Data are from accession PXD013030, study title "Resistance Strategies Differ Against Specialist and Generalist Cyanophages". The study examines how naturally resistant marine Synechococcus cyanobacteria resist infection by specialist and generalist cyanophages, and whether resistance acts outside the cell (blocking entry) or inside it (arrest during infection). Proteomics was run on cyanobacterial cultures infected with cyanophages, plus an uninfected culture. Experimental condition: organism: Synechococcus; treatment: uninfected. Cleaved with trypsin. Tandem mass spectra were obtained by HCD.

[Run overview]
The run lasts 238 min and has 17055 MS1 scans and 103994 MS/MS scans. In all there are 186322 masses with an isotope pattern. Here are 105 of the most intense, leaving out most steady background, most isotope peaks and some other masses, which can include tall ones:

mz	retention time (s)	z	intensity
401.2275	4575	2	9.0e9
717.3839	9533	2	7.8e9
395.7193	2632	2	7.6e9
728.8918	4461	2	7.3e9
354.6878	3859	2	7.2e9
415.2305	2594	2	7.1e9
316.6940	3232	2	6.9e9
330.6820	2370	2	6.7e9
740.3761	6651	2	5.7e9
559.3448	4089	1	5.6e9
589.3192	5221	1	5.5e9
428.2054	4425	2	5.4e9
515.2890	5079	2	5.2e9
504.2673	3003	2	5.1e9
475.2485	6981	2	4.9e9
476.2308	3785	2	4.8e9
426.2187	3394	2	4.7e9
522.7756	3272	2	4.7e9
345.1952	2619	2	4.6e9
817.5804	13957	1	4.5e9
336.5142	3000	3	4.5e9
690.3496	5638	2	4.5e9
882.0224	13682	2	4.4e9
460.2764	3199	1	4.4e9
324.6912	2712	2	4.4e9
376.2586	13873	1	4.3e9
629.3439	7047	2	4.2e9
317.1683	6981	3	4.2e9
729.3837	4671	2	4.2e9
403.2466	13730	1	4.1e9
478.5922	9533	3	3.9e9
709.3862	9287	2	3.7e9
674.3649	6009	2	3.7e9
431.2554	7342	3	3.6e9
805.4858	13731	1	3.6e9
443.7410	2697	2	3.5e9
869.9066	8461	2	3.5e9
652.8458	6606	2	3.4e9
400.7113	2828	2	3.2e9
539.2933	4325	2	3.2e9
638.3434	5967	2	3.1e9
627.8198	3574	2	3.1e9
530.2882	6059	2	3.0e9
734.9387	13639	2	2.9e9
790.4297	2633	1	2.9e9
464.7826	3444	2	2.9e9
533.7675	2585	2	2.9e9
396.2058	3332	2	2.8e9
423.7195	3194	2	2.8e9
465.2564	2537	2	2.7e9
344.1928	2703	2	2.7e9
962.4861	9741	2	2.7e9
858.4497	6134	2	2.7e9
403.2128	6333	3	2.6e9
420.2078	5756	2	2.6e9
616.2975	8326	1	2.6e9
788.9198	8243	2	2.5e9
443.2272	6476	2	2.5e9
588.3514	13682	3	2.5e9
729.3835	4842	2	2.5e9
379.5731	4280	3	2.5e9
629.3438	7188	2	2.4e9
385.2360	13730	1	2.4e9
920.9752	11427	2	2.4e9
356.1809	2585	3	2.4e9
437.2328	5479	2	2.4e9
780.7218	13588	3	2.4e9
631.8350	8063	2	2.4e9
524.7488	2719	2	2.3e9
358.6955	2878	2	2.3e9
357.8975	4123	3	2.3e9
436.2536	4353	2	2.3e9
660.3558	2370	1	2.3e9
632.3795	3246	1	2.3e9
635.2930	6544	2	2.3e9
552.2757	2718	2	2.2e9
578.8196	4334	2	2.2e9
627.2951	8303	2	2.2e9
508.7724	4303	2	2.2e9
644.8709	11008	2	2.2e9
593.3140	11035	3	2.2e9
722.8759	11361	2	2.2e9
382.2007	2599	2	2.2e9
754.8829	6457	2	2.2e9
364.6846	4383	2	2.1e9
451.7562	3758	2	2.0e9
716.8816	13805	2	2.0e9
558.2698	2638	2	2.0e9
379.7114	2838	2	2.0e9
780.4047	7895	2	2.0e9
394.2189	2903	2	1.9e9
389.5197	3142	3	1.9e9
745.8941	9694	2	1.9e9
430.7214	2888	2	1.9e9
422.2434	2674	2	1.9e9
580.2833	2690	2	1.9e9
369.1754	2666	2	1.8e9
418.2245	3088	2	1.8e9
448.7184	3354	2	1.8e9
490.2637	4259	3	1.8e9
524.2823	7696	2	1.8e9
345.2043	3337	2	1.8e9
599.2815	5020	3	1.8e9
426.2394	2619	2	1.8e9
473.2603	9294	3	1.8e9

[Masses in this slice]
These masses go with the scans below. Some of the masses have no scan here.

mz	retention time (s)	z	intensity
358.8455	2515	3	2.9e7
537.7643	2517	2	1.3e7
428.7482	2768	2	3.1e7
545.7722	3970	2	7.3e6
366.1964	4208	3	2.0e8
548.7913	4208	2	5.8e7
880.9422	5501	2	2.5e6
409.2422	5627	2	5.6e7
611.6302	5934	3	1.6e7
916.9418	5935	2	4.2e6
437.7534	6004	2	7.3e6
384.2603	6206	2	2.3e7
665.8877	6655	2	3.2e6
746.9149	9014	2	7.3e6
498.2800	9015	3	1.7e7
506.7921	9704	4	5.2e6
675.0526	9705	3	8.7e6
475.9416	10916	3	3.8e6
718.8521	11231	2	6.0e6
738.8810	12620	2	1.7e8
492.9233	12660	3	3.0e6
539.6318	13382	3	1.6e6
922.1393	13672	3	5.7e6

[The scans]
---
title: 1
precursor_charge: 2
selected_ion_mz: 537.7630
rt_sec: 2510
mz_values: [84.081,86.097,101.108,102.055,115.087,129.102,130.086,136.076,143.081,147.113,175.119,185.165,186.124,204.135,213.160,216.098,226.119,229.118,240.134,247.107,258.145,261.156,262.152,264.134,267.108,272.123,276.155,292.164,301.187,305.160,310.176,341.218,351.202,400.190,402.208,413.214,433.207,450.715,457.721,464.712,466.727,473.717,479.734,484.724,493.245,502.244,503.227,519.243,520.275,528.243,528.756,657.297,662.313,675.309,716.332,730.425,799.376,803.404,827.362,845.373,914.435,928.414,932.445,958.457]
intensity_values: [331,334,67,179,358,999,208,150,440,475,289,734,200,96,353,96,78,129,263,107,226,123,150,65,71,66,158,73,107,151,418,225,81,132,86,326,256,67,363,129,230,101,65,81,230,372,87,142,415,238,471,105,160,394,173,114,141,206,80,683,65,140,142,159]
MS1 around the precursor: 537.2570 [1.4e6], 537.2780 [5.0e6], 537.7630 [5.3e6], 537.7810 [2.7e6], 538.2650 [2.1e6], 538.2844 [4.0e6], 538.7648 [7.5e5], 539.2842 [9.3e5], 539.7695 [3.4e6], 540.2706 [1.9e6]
What it could be: {"AAEKFDHEK": "firm, 99%"}
What each peak is: imm. K-17 = 84.081; imm. K = 101.108; imm. E = 102.055; a2 = 115.087; y1-18 = 129.102; y1-17 = 130.086; b2 = 143.081; y1 = 147.113; y2-18 = 258.145; HE internal = 267.108; b3 = 272.123; y2 = 276.155; b7^2 = 400.190; y6^2 = 402.208; y3 = 413.214; y7-18^2 = 457.721; b8^2 = 464.712; y7^2 = 466.727; y8-18^2 = 493.245; y8^2 = 502.244; y4 = 528.243; p-18^2 = 528.756; y5-18 = 657.297; b6 = 662.313; y5 = 675.309; b7 = 799.376; y6 = 803.404; y7-18 = 914.435; b8 = 928.414; y7 = 932.445

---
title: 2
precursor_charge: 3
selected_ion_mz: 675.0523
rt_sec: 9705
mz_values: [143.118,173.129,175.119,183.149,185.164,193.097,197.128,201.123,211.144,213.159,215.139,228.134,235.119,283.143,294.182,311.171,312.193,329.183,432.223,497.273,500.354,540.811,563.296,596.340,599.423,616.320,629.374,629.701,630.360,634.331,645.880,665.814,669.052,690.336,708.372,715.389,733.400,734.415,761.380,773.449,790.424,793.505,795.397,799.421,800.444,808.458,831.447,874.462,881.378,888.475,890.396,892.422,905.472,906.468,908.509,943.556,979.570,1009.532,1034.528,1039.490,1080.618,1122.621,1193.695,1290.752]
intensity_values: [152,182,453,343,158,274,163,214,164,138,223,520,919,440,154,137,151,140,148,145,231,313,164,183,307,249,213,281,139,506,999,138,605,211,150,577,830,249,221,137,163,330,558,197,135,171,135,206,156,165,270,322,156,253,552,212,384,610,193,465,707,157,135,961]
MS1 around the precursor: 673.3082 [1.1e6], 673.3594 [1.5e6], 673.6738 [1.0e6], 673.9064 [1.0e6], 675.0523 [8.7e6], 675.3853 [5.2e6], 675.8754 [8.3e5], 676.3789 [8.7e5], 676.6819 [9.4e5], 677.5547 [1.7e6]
What it could be: {"HPGASLAVPITADGHVVLLR": "firm, 99%"}
What each peak is: SL-28 internal = 173.129; y1 = 175.119; PI-28 internal = 183.149; VL-28 internal = 185.164; VP internal = 197.128; SL internal = 201.123; PI internal = 211.144; VL internal = 213.159; IT internal = 215.139; b2 = 235.119; PIT-18 internal = 294.182; PIT internal = 312.193; GASL internal = 329.183; PGASLA internal = 497.273; y4 = 500.354; y10^2 = 540.811; b6 = 563.296; y5 = 599.423; b7-18 = 616.320; b7 = 634.331; y12^2 = 645.880; p-18^3 = 669.052; b8-18 = 715.389; b8 = 733.400; y7 = 793.505; y19^2 = 943.556; y9 = 979.570; y10 = 1080.618; y11 = 1193.695; y12 = 1290.752

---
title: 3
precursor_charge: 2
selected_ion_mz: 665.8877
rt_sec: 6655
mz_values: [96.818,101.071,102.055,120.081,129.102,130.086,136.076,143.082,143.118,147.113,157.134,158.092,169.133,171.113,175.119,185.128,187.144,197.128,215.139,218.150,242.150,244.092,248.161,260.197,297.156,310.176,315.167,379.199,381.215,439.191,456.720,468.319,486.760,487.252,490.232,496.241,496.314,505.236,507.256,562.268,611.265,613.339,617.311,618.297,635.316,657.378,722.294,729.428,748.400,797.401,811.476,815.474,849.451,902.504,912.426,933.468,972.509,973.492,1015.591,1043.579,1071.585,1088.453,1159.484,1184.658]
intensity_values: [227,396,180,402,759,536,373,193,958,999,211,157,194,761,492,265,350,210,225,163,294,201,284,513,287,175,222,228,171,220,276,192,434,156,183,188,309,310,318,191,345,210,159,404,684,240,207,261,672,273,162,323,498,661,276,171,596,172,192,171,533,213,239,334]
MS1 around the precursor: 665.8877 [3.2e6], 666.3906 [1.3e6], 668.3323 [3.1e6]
What it could be: {"RVSTSVVNEVLK": "fair, 70%"}
What each peak is: imm. E = 102.055; y1-18 = 129.102; y1-17 = 130.086; y1 = 147.113; y2 = 260.197; b9^2 = 486.760; b6-17 = 613.339; p-17^2 = 657.378; b7 = 729.428; b9 = 972.509; a10 = 1043.579; b10 = 1071.585; b11 = 1184.658
Further peaks fit a co-eluting peptide: AAATISANASAIIR/2 at m/z 665.38, with b2 = 143.082; y1 = 175.119; b4 = 315.167; y8 = 815.474; y9 = 902.504; y10 = 1015.591

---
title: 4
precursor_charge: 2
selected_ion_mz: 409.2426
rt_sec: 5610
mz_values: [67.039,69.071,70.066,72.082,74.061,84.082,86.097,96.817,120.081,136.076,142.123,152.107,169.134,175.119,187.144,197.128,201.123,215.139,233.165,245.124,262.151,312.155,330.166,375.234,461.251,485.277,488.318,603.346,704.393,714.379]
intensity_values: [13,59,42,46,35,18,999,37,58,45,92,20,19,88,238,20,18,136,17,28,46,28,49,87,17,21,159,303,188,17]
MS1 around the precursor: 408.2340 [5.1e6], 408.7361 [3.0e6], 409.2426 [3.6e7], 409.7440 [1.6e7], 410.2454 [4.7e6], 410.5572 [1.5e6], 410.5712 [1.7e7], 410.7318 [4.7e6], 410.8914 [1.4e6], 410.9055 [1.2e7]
What it could be: {"ITDLLSR": "firm, 99%"}
What each peak is: imm. T = 74.061; imm. L/I = 86.097; y1 = 175.119; a2 = 187.144; b2-18 = 197.128; LS internal = 201.123; b2 = 215.139; y2-17 = 245.124; y2 = 262.151; b3-18 = 312.155; b3 = 330.166; y3 = 375.234; y4 = 488.318; y5 = 603.346; y6 = 704.393

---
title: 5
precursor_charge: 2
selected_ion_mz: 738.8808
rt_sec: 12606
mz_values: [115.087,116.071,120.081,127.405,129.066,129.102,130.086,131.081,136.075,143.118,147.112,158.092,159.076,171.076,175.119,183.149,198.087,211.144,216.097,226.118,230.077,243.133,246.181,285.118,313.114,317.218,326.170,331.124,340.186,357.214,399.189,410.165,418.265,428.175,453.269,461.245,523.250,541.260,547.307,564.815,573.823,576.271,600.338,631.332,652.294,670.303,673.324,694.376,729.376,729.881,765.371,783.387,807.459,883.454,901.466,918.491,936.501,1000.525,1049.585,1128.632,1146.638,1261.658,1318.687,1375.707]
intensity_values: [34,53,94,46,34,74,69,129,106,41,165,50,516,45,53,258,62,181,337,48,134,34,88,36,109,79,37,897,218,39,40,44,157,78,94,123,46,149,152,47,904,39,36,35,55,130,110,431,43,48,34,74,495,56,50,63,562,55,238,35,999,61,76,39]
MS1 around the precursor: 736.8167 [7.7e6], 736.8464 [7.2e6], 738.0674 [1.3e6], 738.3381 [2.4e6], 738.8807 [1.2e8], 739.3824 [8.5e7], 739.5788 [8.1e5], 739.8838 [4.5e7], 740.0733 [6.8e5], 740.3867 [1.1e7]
What it could be: {"TGGDPLELFETAVK": "firm, 99%"}
What each peak is: imm. F = 120.081; y1-18 = 129.102; y1-17 = 130.086; a2 = 131.081; y1 = 147.112; b2 = 159.076; PL-28 internal = 183.149; b3-18 = 198.087; PL internal = 211.144; b3 = 216.097; GGD internal = 230.077; LE internal = 243.133; y2 = 246.181; b4-18 = 313.114; y3 = 317.218; DPL internal = 326.170; b4 = 331.124; PLE internal = 340.186; b5-18 = 410.165; y4 = 418.265; b5 = 428.175; PLEL internal = 453.269; b6-18 = 523.250; b6 = 541.260; y5 = 547.307; y10-18^2 = 564.815; y10^2 = 573.823; PLELF internal = 600.338; y11^2 = 631.332; b7-18 = 652.294; b7 = 670.303; y6 = 694.376; PLELFE internal = 729.376; p-18^2 = 729.881; b8-18 = 765.371; b8 = 783.387; y7 = 807.459; y8-18 = 918.491; y8 = 936.501; y9 = 1049.585; y10-18 = 1128.632; y10 = 1146.638; y11 = 1261.658; y12 = 1318.687; y13 = 1375.707

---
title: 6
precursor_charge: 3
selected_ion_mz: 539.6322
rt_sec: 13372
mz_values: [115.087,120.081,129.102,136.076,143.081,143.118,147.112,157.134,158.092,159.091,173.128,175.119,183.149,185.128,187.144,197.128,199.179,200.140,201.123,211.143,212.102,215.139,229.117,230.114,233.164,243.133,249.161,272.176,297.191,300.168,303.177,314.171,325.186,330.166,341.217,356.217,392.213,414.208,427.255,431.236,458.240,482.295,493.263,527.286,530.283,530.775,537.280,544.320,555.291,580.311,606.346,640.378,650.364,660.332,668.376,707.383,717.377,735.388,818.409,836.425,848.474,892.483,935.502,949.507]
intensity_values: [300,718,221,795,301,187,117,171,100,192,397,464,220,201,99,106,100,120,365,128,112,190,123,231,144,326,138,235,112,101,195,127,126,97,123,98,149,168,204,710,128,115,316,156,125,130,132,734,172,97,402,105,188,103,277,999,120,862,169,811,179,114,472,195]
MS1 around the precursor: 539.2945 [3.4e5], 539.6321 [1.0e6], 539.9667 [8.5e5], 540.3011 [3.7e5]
What it could be: {"WLTGPILEYIQQR": "firm, 99%"}
What each peak is: imm. Y = 136.076; y1-17 = 158.092; imm. W = 159.091; y1 = 175.119; PI-28 internal = 183.149; LT-28 internal = 187.144; LT-18 internal = 197.128; PI internal = 211.143; LT internal = 215.139; LE internal = 243.133; a2 = 272.176; b2 = 300.168; y2 = 303.177; ILE internal = 356.217; y3-17 = 414.208; y3 = 431.236; b4 = 458.240; b5-18 = 537.280; y4 = 544.320; b5 = 555.291; a6 = 640.378; b6-18 = 650.364; b6 = 668.376; y5 = 707.383; y6-18 = 818.409; y6 = 836.425; y7 = 949.507

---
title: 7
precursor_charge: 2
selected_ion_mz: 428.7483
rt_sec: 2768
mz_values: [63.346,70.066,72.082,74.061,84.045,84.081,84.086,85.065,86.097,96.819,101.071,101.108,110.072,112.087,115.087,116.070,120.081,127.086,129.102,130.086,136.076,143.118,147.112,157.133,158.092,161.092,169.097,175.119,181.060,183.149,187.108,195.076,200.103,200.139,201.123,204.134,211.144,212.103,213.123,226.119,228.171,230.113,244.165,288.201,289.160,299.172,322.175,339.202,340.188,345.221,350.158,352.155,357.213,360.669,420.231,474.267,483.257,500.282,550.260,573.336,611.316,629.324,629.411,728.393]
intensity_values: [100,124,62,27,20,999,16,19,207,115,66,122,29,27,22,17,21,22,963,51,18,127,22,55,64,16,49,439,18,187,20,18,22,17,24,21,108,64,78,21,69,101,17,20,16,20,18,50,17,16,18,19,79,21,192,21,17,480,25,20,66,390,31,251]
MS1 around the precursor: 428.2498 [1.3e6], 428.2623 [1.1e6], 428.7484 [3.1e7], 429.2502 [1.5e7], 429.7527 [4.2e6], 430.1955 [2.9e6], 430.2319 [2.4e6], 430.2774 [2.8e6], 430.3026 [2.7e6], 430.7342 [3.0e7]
What it could be: {"KVEPLDR": "firm, 99%"}
What each peak is: imm. P = 70.066; imm. V = 72.082; imm. E-18 = 84.045; imm. K-17 = 84.081; imm. L/I = 86.097; a1 = 101.108; imm. R-17 = 112.087; y1-17 = 158.092; y1 = 175.119; b2-17 = 211.144; b2 = 228.171; b3-18 = 339.202; b3-17 = 340.188; b3 = 357.213; p-17^2 = 420.231; y4-17 = 483.257; y4 = 500.282; y5-18 = 611.316; y5 = 629.324; y6 = 728.393

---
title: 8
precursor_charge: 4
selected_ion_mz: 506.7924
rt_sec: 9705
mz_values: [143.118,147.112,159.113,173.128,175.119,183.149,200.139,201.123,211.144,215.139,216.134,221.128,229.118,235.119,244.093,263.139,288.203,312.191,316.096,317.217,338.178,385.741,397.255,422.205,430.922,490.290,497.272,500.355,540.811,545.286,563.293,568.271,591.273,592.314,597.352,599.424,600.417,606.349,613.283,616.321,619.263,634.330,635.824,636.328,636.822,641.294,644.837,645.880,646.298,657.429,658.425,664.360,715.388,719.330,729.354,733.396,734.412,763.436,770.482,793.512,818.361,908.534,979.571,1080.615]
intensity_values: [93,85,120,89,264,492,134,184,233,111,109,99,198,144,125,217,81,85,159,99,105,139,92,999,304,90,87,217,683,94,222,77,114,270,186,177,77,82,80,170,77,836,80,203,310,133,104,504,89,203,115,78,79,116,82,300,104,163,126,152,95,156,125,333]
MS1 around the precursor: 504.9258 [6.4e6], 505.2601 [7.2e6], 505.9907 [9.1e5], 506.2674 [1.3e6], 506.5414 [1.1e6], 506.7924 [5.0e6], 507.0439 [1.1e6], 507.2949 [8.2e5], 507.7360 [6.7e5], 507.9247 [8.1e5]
What it could be: {"HPGASLAVPITADGHVVLLR with an M+1 precursor": "firm, 99%"}
What each peak is: SL-28 internal = 173.128; y1 = 175.119; PI-28 internal = 183.149; SL internal = 201.123; PI internal = 211.144; IT internal = 215.139; b2 = 235.119; ADG internal = 244.093; y2 = 288.203; PIT internal = 312.191; y7^2 = 397.255; y12^3 = 430.922; y9^2 = 490.290; PGASLA internal = 497.272; y4 = 500.355; y10^2 = 540.811; b6-18 = 545.286; b6 = 563.293; y11^2 = 597.352; y5 = 599.424; b7-18 = 616.321; b7 = 634.330; y12^2 = 645.880; b8-18 = 715.388; b8 = 733.396; y8 = 908.534; y9 = 979.571; y10 = 1080.615

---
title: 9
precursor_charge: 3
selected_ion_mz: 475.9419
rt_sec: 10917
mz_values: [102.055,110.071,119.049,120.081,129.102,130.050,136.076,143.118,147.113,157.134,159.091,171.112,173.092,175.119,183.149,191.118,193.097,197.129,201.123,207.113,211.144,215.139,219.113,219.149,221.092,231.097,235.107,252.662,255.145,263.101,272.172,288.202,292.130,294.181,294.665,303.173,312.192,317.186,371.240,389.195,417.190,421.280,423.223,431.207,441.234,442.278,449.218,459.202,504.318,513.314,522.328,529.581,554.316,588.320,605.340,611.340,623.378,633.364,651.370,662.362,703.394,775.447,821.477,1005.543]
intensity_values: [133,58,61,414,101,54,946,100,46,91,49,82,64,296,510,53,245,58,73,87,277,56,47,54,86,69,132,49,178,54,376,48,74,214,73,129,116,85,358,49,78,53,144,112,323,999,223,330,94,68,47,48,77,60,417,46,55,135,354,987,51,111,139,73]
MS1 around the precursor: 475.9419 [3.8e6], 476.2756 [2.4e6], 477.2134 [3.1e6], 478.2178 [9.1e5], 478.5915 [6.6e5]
What it could be: {"PIPLTELGYAVPR": "firm, 99%"}
What each peak is: imm. E = 102.055; imm. Y = 136.076; LG-28 internal = 143.118; LG internal = 171.112; y1 = 175.119; a2 = 183.149; GY-28 internal = 193.097; VP internal = 197.129; YA-28 internal = 207.113; b2 = 211.144; LT internal = 215.139; GY internal = 221.092; TE internal = 231.097; YA internal = 235.107; y2-17 = 255.145; y2 = 272.172; GYA internal = 292.130; PLT-18 internal = 294.181; y5^2 = 303.173; PLT internal = 312.192; y3 = 371.240; b4 = 421.280; PLTE internal = 441.234; y4 = 442.278; b5-18 = 504.318; b5 = 522.328; PLTEL internal = 554.316; y5 = 605.340; PLTELG internal = 611.340; a6 = 623.378; b6-18 = 633.364; b6 = 651.370; y6 = 662.362; y7 = 775.447; b8 = 821.477; y9 = 1005.543

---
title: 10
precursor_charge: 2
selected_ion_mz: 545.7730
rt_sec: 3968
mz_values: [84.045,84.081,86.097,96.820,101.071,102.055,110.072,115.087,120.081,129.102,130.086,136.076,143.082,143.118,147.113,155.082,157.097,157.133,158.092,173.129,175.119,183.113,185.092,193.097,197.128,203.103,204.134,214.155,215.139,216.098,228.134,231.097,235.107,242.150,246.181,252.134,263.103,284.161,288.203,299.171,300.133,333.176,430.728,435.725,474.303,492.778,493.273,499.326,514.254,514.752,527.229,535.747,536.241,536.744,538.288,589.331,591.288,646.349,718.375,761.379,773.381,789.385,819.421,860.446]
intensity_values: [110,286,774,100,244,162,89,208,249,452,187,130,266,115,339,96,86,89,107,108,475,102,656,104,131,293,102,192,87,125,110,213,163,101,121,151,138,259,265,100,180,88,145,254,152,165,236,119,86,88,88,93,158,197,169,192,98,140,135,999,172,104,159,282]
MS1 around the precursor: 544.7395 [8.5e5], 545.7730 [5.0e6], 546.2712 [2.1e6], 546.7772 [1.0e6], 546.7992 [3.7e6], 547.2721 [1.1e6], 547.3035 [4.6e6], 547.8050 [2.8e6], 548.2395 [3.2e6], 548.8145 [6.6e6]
What it could be: {"AAETESVDIR": "firm, 99%"}
What each peak is: imm. E-18 = 84.045; imm. L/I = 86.097; imm. E = 102.055; a2 = 115.087; b2 = 143.082; y1-17 = 158.092; y1 = 175.119; y2 = 288.203; y5 = 589.331; y6 = 718.375; y7 = 819.421

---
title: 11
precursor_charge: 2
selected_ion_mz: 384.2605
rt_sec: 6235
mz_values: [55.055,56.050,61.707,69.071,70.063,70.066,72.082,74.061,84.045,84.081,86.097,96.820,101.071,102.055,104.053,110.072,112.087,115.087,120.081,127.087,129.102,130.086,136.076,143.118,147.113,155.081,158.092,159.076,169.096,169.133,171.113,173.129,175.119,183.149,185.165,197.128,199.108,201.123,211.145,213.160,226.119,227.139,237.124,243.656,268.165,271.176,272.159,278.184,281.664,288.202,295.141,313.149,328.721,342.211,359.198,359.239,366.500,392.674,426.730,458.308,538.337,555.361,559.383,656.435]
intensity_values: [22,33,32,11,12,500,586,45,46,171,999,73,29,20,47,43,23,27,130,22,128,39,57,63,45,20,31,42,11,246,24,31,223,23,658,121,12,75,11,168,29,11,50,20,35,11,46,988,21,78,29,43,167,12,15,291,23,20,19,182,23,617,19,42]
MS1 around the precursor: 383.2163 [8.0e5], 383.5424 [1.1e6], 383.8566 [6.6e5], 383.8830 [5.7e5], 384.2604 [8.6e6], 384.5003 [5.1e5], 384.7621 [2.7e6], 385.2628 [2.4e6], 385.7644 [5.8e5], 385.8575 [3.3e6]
What it could be: {"VLPVALR": "firm, 99%"}
What each peak is: imm. P = 70.066; imm. V = 72.082; imm. L/I = 86.097; imm. R-17 = 112.087; VA-28 internal = 143.118; y1-17 = 158.092; PV-28 internal = 169.133; VA internal = 171.113; y1 = 175.119; LP-28 internal = 183.149; a2 = 185.165; PV internal = 197.128; LP internal = 211.145; b2 = 213.160; PVA internal = 268.165; y2-17 = 271.176; y5^2 = 278.184; y2 = 288.202; y3-17 = 342.211; y3 = 359.239; y4 = 458.308; y5-17 = 538.337; y5 = 555.361

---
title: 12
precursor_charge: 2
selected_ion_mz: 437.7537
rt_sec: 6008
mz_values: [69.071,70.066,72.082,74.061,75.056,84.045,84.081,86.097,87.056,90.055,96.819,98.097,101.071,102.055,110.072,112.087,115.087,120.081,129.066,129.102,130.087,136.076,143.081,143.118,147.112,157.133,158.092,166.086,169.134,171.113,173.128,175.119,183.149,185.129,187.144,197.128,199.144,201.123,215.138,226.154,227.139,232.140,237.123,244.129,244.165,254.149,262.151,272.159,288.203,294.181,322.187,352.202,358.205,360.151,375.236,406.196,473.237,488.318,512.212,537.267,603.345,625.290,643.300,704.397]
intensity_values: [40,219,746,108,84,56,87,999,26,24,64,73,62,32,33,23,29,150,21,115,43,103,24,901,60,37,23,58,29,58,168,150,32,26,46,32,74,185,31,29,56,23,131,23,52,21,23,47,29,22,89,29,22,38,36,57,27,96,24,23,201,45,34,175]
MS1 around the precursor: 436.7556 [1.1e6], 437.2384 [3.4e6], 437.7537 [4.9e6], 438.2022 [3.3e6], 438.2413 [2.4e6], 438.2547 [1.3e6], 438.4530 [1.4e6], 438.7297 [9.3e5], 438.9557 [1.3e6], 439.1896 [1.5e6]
Against scan 4, this peptide measures about 57.02 Da heavier. The peaks in common include that scan's y1, y2, y3, y4, y5 and y6. Shifted by that mass: that scan's b2 to 272.159.
What it could be: {"[+57.0215]-ITDLLSR": "good, 85%"}
What each peak is: imm. T = 74.061; imm. L/I = 86.097; imm. R-17 = 112.087; a1 = 143.118; y1-17 = 158.092; b1 = 171.113; LS-28 internal = 173.128; y1 = 175.119; LS internal = 201.123; a2 = 244.165; b2-18 = 254.149; y2 = 262.151; b2 = 272.159; y3-17 = 358.205; y3 = 375.236; y4 = 488.318; y5 = 603.345; y6 = 704.397

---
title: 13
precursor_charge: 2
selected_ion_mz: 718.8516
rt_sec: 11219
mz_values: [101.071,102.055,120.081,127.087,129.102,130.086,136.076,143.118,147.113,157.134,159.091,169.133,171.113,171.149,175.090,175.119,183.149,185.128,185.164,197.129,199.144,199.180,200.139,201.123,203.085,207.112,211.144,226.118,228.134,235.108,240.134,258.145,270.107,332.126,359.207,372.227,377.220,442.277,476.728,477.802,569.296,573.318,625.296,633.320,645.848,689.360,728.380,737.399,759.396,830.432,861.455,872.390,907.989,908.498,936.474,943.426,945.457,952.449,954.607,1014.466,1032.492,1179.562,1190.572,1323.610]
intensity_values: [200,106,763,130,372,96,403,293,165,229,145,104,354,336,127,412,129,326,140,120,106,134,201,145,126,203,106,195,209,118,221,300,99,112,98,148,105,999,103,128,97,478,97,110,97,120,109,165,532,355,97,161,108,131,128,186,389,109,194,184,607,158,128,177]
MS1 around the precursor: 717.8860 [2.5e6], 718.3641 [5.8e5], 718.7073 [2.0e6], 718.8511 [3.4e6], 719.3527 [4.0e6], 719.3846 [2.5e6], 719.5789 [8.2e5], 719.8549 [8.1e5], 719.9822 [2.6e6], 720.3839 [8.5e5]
What it could be: {"IGSFSDAWMPGLR": "firm, 99%"}
What each peak is: imm. F = 120.081; a2 = 143.118; imm. W = 159.091; b2 = 171.113; y1 = 175.119; SF-28 internal = 207.112; SF internal = 235.108; b3-18 = 240.134; b3 = 258.145; y4 = 442.277; y5 = 573.318; y6 = 759.396; y7 = 830.432; y8 = 945.457; y9 = 1032.492; y10 = 1179.562; y12 = 1323.610

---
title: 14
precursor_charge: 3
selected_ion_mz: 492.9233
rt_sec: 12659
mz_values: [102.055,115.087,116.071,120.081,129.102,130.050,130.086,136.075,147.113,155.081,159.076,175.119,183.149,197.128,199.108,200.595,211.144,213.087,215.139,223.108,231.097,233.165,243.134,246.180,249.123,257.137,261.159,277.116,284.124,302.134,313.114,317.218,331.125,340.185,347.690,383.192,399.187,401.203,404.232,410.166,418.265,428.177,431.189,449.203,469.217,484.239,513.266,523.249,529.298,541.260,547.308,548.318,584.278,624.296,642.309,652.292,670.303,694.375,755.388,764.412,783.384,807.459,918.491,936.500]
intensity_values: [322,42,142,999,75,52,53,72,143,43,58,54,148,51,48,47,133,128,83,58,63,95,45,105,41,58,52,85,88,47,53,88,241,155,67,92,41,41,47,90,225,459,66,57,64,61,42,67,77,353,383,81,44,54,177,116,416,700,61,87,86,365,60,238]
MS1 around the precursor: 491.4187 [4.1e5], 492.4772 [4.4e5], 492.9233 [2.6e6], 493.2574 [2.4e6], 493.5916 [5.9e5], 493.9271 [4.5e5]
Same neutral mass as scan 5, in a different charge state. Recurring here: scan 5's y1, y2, y3, y4, y5, y6, y7 and y8.
What it could be: {"TGGDPLELFETAVK": "firm, 99%"}
What each peak is: imm. E = 102.055; imm. F = 120.081; y1-18 = 129.102; y1-17 = 130.086; y1 = 147.113; b2 = 159.076; PL-28 internal = 183.149; PL internal = 211.144; DP internal = 213.087; LE-28 internal = 215.139; ET internal = 231.097; LF-28 internal = 233.165; LE internal = 243.134; y2 = 246.180; FE-28 internal = 249.123; LF internal = 261.159; FE internal = 277.116; ETA-18 internal = 284.124; ETA internal = 302.134; b4-18 = 313.114; y3 = 317.218; b4 = 331.125; PLE internal = 340.185; y6^2 = 347.690; GDPL internal = 383.192; ETAV internal = 401.203; y7^2 = 404.232; b5-18 = 410.166; y4 = 418.265; b5 = 428.177; FETA internal = 449.203; a6 = 513.266; b6-18 = 523.249; y5-18 = 529.298; b6 = 541.260; y5 = 547.308; a7 = 642.309; b7-18 = 652.292; b7 = 670.303; y6 = 694.375; a8 = 755.388; b8 = 783.384; y7 = 807.459; y8-18 = 918.491; y8 = 936.500

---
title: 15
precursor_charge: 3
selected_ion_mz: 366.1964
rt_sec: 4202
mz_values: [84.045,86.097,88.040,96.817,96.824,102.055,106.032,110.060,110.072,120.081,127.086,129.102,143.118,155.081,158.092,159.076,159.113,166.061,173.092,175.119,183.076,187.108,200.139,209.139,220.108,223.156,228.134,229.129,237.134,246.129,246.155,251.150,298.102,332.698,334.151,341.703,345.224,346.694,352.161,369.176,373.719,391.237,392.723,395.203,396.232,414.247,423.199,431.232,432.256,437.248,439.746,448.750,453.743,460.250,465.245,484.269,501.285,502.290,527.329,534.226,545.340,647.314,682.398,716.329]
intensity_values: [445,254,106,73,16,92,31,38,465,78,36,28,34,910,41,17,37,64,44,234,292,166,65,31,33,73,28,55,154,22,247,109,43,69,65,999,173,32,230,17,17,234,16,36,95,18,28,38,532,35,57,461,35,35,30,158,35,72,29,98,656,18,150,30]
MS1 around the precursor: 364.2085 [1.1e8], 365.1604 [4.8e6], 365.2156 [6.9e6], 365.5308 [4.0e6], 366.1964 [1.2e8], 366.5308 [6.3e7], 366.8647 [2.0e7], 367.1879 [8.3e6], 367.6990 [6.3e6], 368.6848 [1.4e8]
What it could be: {"EADVHLSVAR": "firm, 99%"}
What each peak is: imm. E-18 = 84.045; imm. L/I = 86.097; imm. D = 88.040; a1 = 102.055; imm. H = 110.072; y1-17 = 158.092; SV-28 internal = 159.113; a2 = 173.092; y1 = 175.119; b2-18 = 183.076; SV internal = 187.108; VH-28 internal = 209.139; HL-28 internal = 223.156; y2-17 = 229.129; VH internal = 237.134; y2 = 246.155; HL internal = 251.150; b3-18 = 298.102; y6-18^2 = 332.698; y6^2 = 341.703; y3 = 345.224; DVH internal = 352.161; y7^2 = 391.237; y4-18 = 414.247; ADVH internal = 423.199; y4 = 432.256; VHLS internal = 437.248; y8-18^2 = 439.746; y8^2 = 448.750; DVHL internal = 465.245; y9^2 = 484.269; y5-18 = 527.329; b5-18 = 534.226; y5 = 545.340; b6-18 = 647.314; y6 = 682.398

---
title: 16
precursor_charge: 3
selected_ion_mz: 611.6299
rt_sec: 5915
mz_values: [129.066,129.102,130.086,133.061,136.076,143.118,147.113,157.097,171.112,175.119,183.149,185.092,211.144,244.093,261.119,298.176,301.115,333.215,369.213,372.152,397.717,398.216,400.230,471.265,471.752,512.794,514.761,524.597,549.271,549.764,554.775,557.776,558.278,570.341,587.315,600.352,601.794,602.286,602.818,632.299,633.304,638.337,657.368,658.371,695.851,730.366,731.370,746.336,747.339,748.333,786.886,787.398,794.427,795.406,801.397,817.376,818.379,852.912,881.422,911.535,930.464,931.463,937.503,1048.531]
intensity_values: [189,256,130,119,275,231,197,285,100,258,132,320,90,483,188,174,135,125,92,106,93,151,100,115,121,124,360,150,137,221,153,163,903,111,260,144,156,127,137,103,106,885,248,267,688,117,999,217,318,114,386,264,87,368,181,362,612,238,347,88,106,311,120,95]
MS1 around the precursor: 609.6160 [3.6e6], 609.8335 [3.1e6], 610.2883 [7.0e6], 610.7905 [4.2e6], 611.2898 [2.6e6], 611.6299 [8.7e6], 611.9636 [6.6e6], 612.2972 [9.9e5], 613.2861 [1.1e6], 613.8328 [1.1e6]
What it could be: {"AGDQADARPVNEFESVK": "firm, 99%"}
What each peak is: b2 = 129.066; y1-18 = 129.102; y1-17 = 130.086; y1 = 147.113; b3 = 244.093; GDQ internal = 301.115; y3 = 333.215; b4 = 372.152; y10^2 = 602.818; y11^2 = 638.337; y12^2 = 695.851; y13^2 = 731.370; y14-17^2 = 786.886; y14^2 = 795.406; y15^2 = 852.912; y16^2 = 881.422; y9 = 1048.531

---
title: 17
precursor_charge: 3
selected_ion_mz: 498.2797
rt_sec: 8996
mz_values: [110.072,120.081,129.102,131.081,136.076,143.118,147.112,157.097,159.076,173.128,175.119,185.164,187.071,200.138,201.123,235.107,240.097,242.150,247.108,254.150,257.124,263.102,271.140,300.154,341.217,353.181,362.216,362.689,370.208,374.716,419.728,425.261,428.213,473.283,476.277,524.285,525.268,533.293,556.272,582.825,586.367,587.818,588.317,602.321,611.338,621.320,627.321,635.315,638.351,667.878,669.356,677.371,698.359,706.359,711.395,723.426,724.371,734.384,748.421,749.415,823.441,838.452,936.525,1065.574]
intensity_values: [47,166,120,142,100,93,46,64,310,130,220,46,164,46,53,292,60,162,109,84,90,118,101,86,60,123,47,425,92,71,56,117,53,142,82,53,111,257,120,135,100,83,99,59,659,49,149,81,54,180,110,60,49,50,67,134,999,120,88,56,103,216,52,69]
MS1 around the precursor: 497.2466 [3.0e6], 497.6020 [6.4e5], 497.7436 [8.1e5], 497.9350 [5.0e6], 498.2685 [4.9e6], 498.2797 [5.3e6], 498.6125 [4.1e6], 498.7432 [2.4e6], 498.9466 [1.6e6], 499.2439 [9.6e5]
What it could be: {"ASLGVNIDHIANIR": "firm, 99%"}
What each peak is: imm. H = 110.072; a2 = 131.081; b2 = 159.076; y1 = 175.119; b3-18 = 254.150; GVN internal = 271.140; y6^2 = 362.216; y7^2 = 419.728; y4 = 473.283; b6-18 = 524.285; b6-17 = 525.268; y9^2 = 533.293; y10^2 = 582.825; y5 = 586.367; y11^2 = 611.338; b7-17 = 638.351; y12^2 = 667.878; y13^2 = 711.395; y6 = 723.426; y7 = 838.452; y9 = 1065.574
Further peaks fit a co-eluting peptide: DALQQLVPSDLHR/3 at m/z 497.94, with b2 = 187.071; b3 = 300.154; y3 = 425.261; b4 = 428.213; b5 = 556.272; y5 = 627.321; b6 = 669.356; y6 = 724.371; y7 = 823.441; y8 = 936.525

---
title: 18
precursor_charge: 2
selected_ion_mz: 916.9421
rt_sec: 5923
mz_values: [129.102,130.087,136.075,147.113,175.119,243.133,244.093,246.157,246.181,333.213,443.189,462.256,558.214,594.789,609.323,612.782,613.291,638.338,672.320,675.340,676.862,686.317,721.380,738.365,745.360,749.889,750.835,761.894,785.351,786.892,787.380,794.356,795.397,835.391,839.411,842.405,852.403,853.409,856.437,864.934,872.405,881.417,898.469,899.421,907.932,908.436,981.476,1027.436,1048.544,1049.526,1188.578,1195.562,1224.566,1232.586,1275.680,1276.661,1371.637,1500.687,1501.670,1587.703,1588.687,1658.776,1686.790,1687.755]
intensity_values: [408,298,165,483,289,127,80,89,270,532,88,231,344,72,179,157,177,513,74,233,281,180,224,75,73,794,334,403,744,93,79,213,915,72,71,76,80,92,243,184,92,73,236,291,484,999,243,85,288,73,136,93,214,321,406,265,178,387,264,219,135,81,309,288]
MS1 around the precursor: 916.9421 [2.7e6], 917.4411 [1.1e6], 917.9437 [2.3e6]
Same neutral mass as scan 16, at another charge and at about the same time. The peaks in common include that scan's b3, y1, y3, y9, y11^2, y14^2 and y16^2.
What it could be: {"AGDQADARPVNEFESVK": "firm, 99%"}
What each peak is: y1-18 = 129.102; y1-17 = 130.087; y1 = 147.113; b3 = 244.093; y2 = 246.181; y3 = 333.213; b5 = 443.189; y4 = 462.256; b6 = 558.214; y5 = 609.323; b12^2 = 612.782; y11^2 = 638.338; b13^2 = 686.317; y6 = 738.365; b14^2 = 750.835; b8 = 785.351; y14-17^2 = 786.892; b15^2 = 794.356; y14^2 = 795.397; y7-17 = 835.391; y7 = 852.403; y16-18^2 = 872.405; y16^2 = 881.417; p-18^2 = 907.932; p-17^2 = 908.436; b10 = 981.476; y9 = 1048.544; b12 = 1224.566; y11 = 1275.680; b13 = 1371.637; b14 = 1500.687; b15 = 1587.703; a16 = 1658.776; b16 = 1686.790

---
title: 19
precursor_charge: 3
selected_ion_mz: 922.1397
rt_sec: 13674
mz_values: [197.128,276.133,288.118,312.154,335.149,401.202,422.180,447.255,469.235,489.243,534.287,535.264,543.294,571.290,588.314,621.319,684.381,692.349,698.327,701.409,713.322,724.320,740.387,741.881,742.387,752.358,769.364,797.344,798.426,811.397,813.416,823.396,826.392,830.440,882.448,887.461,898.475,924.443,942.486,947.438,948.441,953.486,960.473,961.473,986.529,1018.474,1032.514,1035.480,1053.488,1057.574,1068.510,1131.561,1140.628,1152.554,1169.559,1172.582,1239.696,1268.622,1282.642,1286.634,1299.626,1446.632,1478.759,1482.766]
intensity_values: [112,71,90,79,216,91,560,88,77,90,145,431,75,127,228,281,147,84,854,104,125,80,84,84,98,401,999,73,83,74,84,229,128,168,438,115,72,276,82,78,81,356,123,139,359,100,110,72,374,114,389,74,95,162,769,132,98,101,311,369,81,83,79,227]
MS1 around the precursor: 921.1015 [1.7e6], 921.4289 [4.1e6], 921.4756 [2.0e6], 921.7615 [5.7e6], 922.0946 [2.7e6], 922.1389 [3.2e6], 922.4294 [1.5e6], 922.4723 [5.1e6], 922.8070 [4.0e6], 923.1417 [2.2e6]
What it could be: {"FAGVNVLEGVADGGPVLTDALAYLSC[+57.0215]R": "firm, 99%"}
What each peak is: PV internal = 197.128; b3 = 276.133; TDA internal = 288.118; y2 = 335.149; LTDA internal = 401.202; y3 = 422.180; b5 = 489.243; y4 = 535.264; b6-17 = 571.290; b6 = 588.314; y5 = 698.327; y6 = 769.364; b8-17 = 813.416; b8 = 830.440; y7 = 882.448; b9 = 887.461; y8 = 953.486; b10 = 986.529; y20^2 = 1032.514; b11 = 1057.574; y9 = 1068.510; y10 = 1169.559; b12 = 1172.582; b14-18 = 1268.622; y11 = 1282.642; b14 = 1286.634; y13 = 1478.759; b16 = 1482.766

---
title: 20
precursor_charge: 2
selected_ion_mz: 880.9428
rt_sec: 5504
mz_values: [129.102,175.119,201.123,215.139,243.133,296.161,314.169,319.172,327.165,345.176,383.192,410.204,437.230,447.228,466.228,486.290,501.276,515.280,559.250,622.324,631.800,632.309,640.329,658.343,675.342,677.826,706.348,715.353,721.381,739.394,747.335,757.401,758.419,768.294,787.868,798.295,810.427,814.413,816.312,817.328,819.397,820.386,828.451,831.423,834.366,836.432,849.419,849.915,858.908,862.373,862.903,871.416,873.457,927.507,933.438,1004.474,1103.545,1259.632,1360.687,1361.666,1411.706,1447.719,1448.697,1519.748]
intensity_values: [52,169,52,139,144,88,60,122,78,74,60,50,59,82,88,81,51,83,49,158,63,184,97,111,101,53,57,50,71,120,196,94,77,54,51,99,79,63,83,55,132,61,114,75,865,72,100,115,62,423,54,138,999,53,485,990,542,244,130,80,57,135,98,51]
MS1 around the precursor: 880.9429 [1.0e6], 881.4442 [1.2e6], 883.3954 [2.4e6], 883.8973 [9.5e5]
What it could be: {"ELASTK[+27.9949]VAVSDNAQGSR": "good, 90%"}
What each peak is: y1 = 175.119; a2 = 215.139; b2 = 243.133; b3-18 = 296.161; b3 = 314.169; y3 = 319.172; STK[+27.9949]-18 internal = 327.165; STK[+27.9949] internal = 345.176; b4-18 = 383.192; y4 = 447.228; b12^2 = 622.324; y6 = 632.309; b6-18 = 640.329; b6 = 658.343; y14-18^2 = 715.353; b7-18 = 739.394; y7 = 747.335; b7 = 757.401; b8-18 = 810.427; y8-17 = 817.328; b8 = 828.451; y8 = 834.366; b9 = 927.507; y9 = 933.438; y10 = 1004.474; y11 = 1103.545; y12 = 1259.632; y13 = 1360.687; y14 = 1447.719

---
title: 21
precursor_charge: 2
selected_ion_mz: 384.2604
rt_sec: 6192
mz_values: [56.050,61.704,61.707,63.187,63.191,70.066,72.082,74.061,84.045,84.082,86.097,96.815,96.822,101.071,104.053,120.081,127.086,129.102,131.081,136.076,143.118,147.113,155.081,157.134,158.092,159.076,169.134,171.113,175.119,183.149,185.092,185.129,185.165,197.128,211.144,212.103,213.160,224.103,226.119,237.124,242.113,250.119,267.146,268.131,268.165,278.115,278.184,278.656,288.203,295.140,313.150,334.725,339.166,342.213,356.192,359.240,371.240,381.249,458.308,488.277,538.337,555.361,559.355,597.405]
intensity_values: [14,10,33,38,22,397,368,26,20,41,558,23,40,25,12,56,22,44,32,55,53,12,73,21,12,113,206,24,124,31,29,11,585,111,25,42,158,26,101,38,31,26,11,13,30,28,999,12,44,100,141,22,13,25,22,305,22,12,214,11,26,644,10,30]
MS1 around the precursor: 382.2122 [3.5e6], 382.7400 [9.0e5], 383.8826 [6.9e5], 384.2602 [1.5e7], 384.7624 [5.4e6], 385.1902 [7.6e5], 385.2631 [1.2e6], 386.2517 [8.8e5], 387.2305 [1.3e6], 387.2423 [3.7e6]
Same precursor as scan 11. The peaks in common include scan 11's b2, y1, y2, y3, y4, y5 and y5^2.
What it could be: {"VLPVALR": "firm, 99%"}
What each peak is: imm. P = 70.066; imm. V = 72.082; imm. L/I = 86.097; VA-28 internal = 143.118; AL-28 internal = 157.134; y1-17 = 158.092; PV-28 internal = 169.134; VA internal = 171.113; y1 = 175.119; LP-28 internal = 183.149; AL internal = 185.129; a2 = 185.165; PV internal = 197.128; LP internal = 211.144; b2 = 213.160; PVA internal = 268.165; y5^2 = 278.184; y2 = 288.203; y6^2 = 334.725; y3-17 = 342.213; y3 = 359.240; LPVA internal = 381.249; y4 = 458.308; y5-17 = 538.337; y5 = 555.361

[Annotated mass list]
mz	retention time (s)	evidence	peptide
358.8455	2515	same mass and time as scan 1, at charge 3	AAEKFDHEK
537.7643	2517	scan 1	AAEKFDHEK
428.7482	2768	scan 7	KVEPLDR
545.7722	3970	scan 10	AAETESVDIR
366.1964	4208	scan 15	EADVHLSVAR
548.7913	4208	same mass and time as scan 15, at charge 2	EADVHLSVAR
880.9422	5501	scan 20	ELASTK[+27.9949]VAVSDNAQGSR
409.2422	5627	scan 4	ITDLLSR
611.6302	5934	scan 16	AGDQADARPVNEFESVK
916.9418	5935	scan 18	AGDQADARPVNEFESVK
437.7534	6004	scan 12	[+57.0215]-ITDLLSR
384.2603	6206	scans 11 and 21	VLPVALR
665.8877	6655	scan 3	RVSTSVVNEVLK (uncertain)
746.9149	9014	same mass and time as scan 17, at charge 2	ASLGVNIDHIANIR
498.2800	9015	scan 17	ASLGVNIDHIANIR
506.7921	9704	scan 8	HPGASLAVPITADGHVVLLR with an M+1 precursor
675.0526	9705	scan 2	HPGASLAVPITADGHVVLLR
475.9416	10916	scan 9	PIPLTELGYAVPR
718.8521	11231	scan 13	IGSFSDAWMPGLR
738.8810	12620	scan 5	TGGDPLELFETAVK
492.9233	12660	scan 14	TGGDPLELFETAVK
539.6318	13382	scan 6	WLTGPILEYIQQR
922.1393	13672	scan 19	FAGVNVLEGVADGGPVLTDALAYLSC[+57.0215]R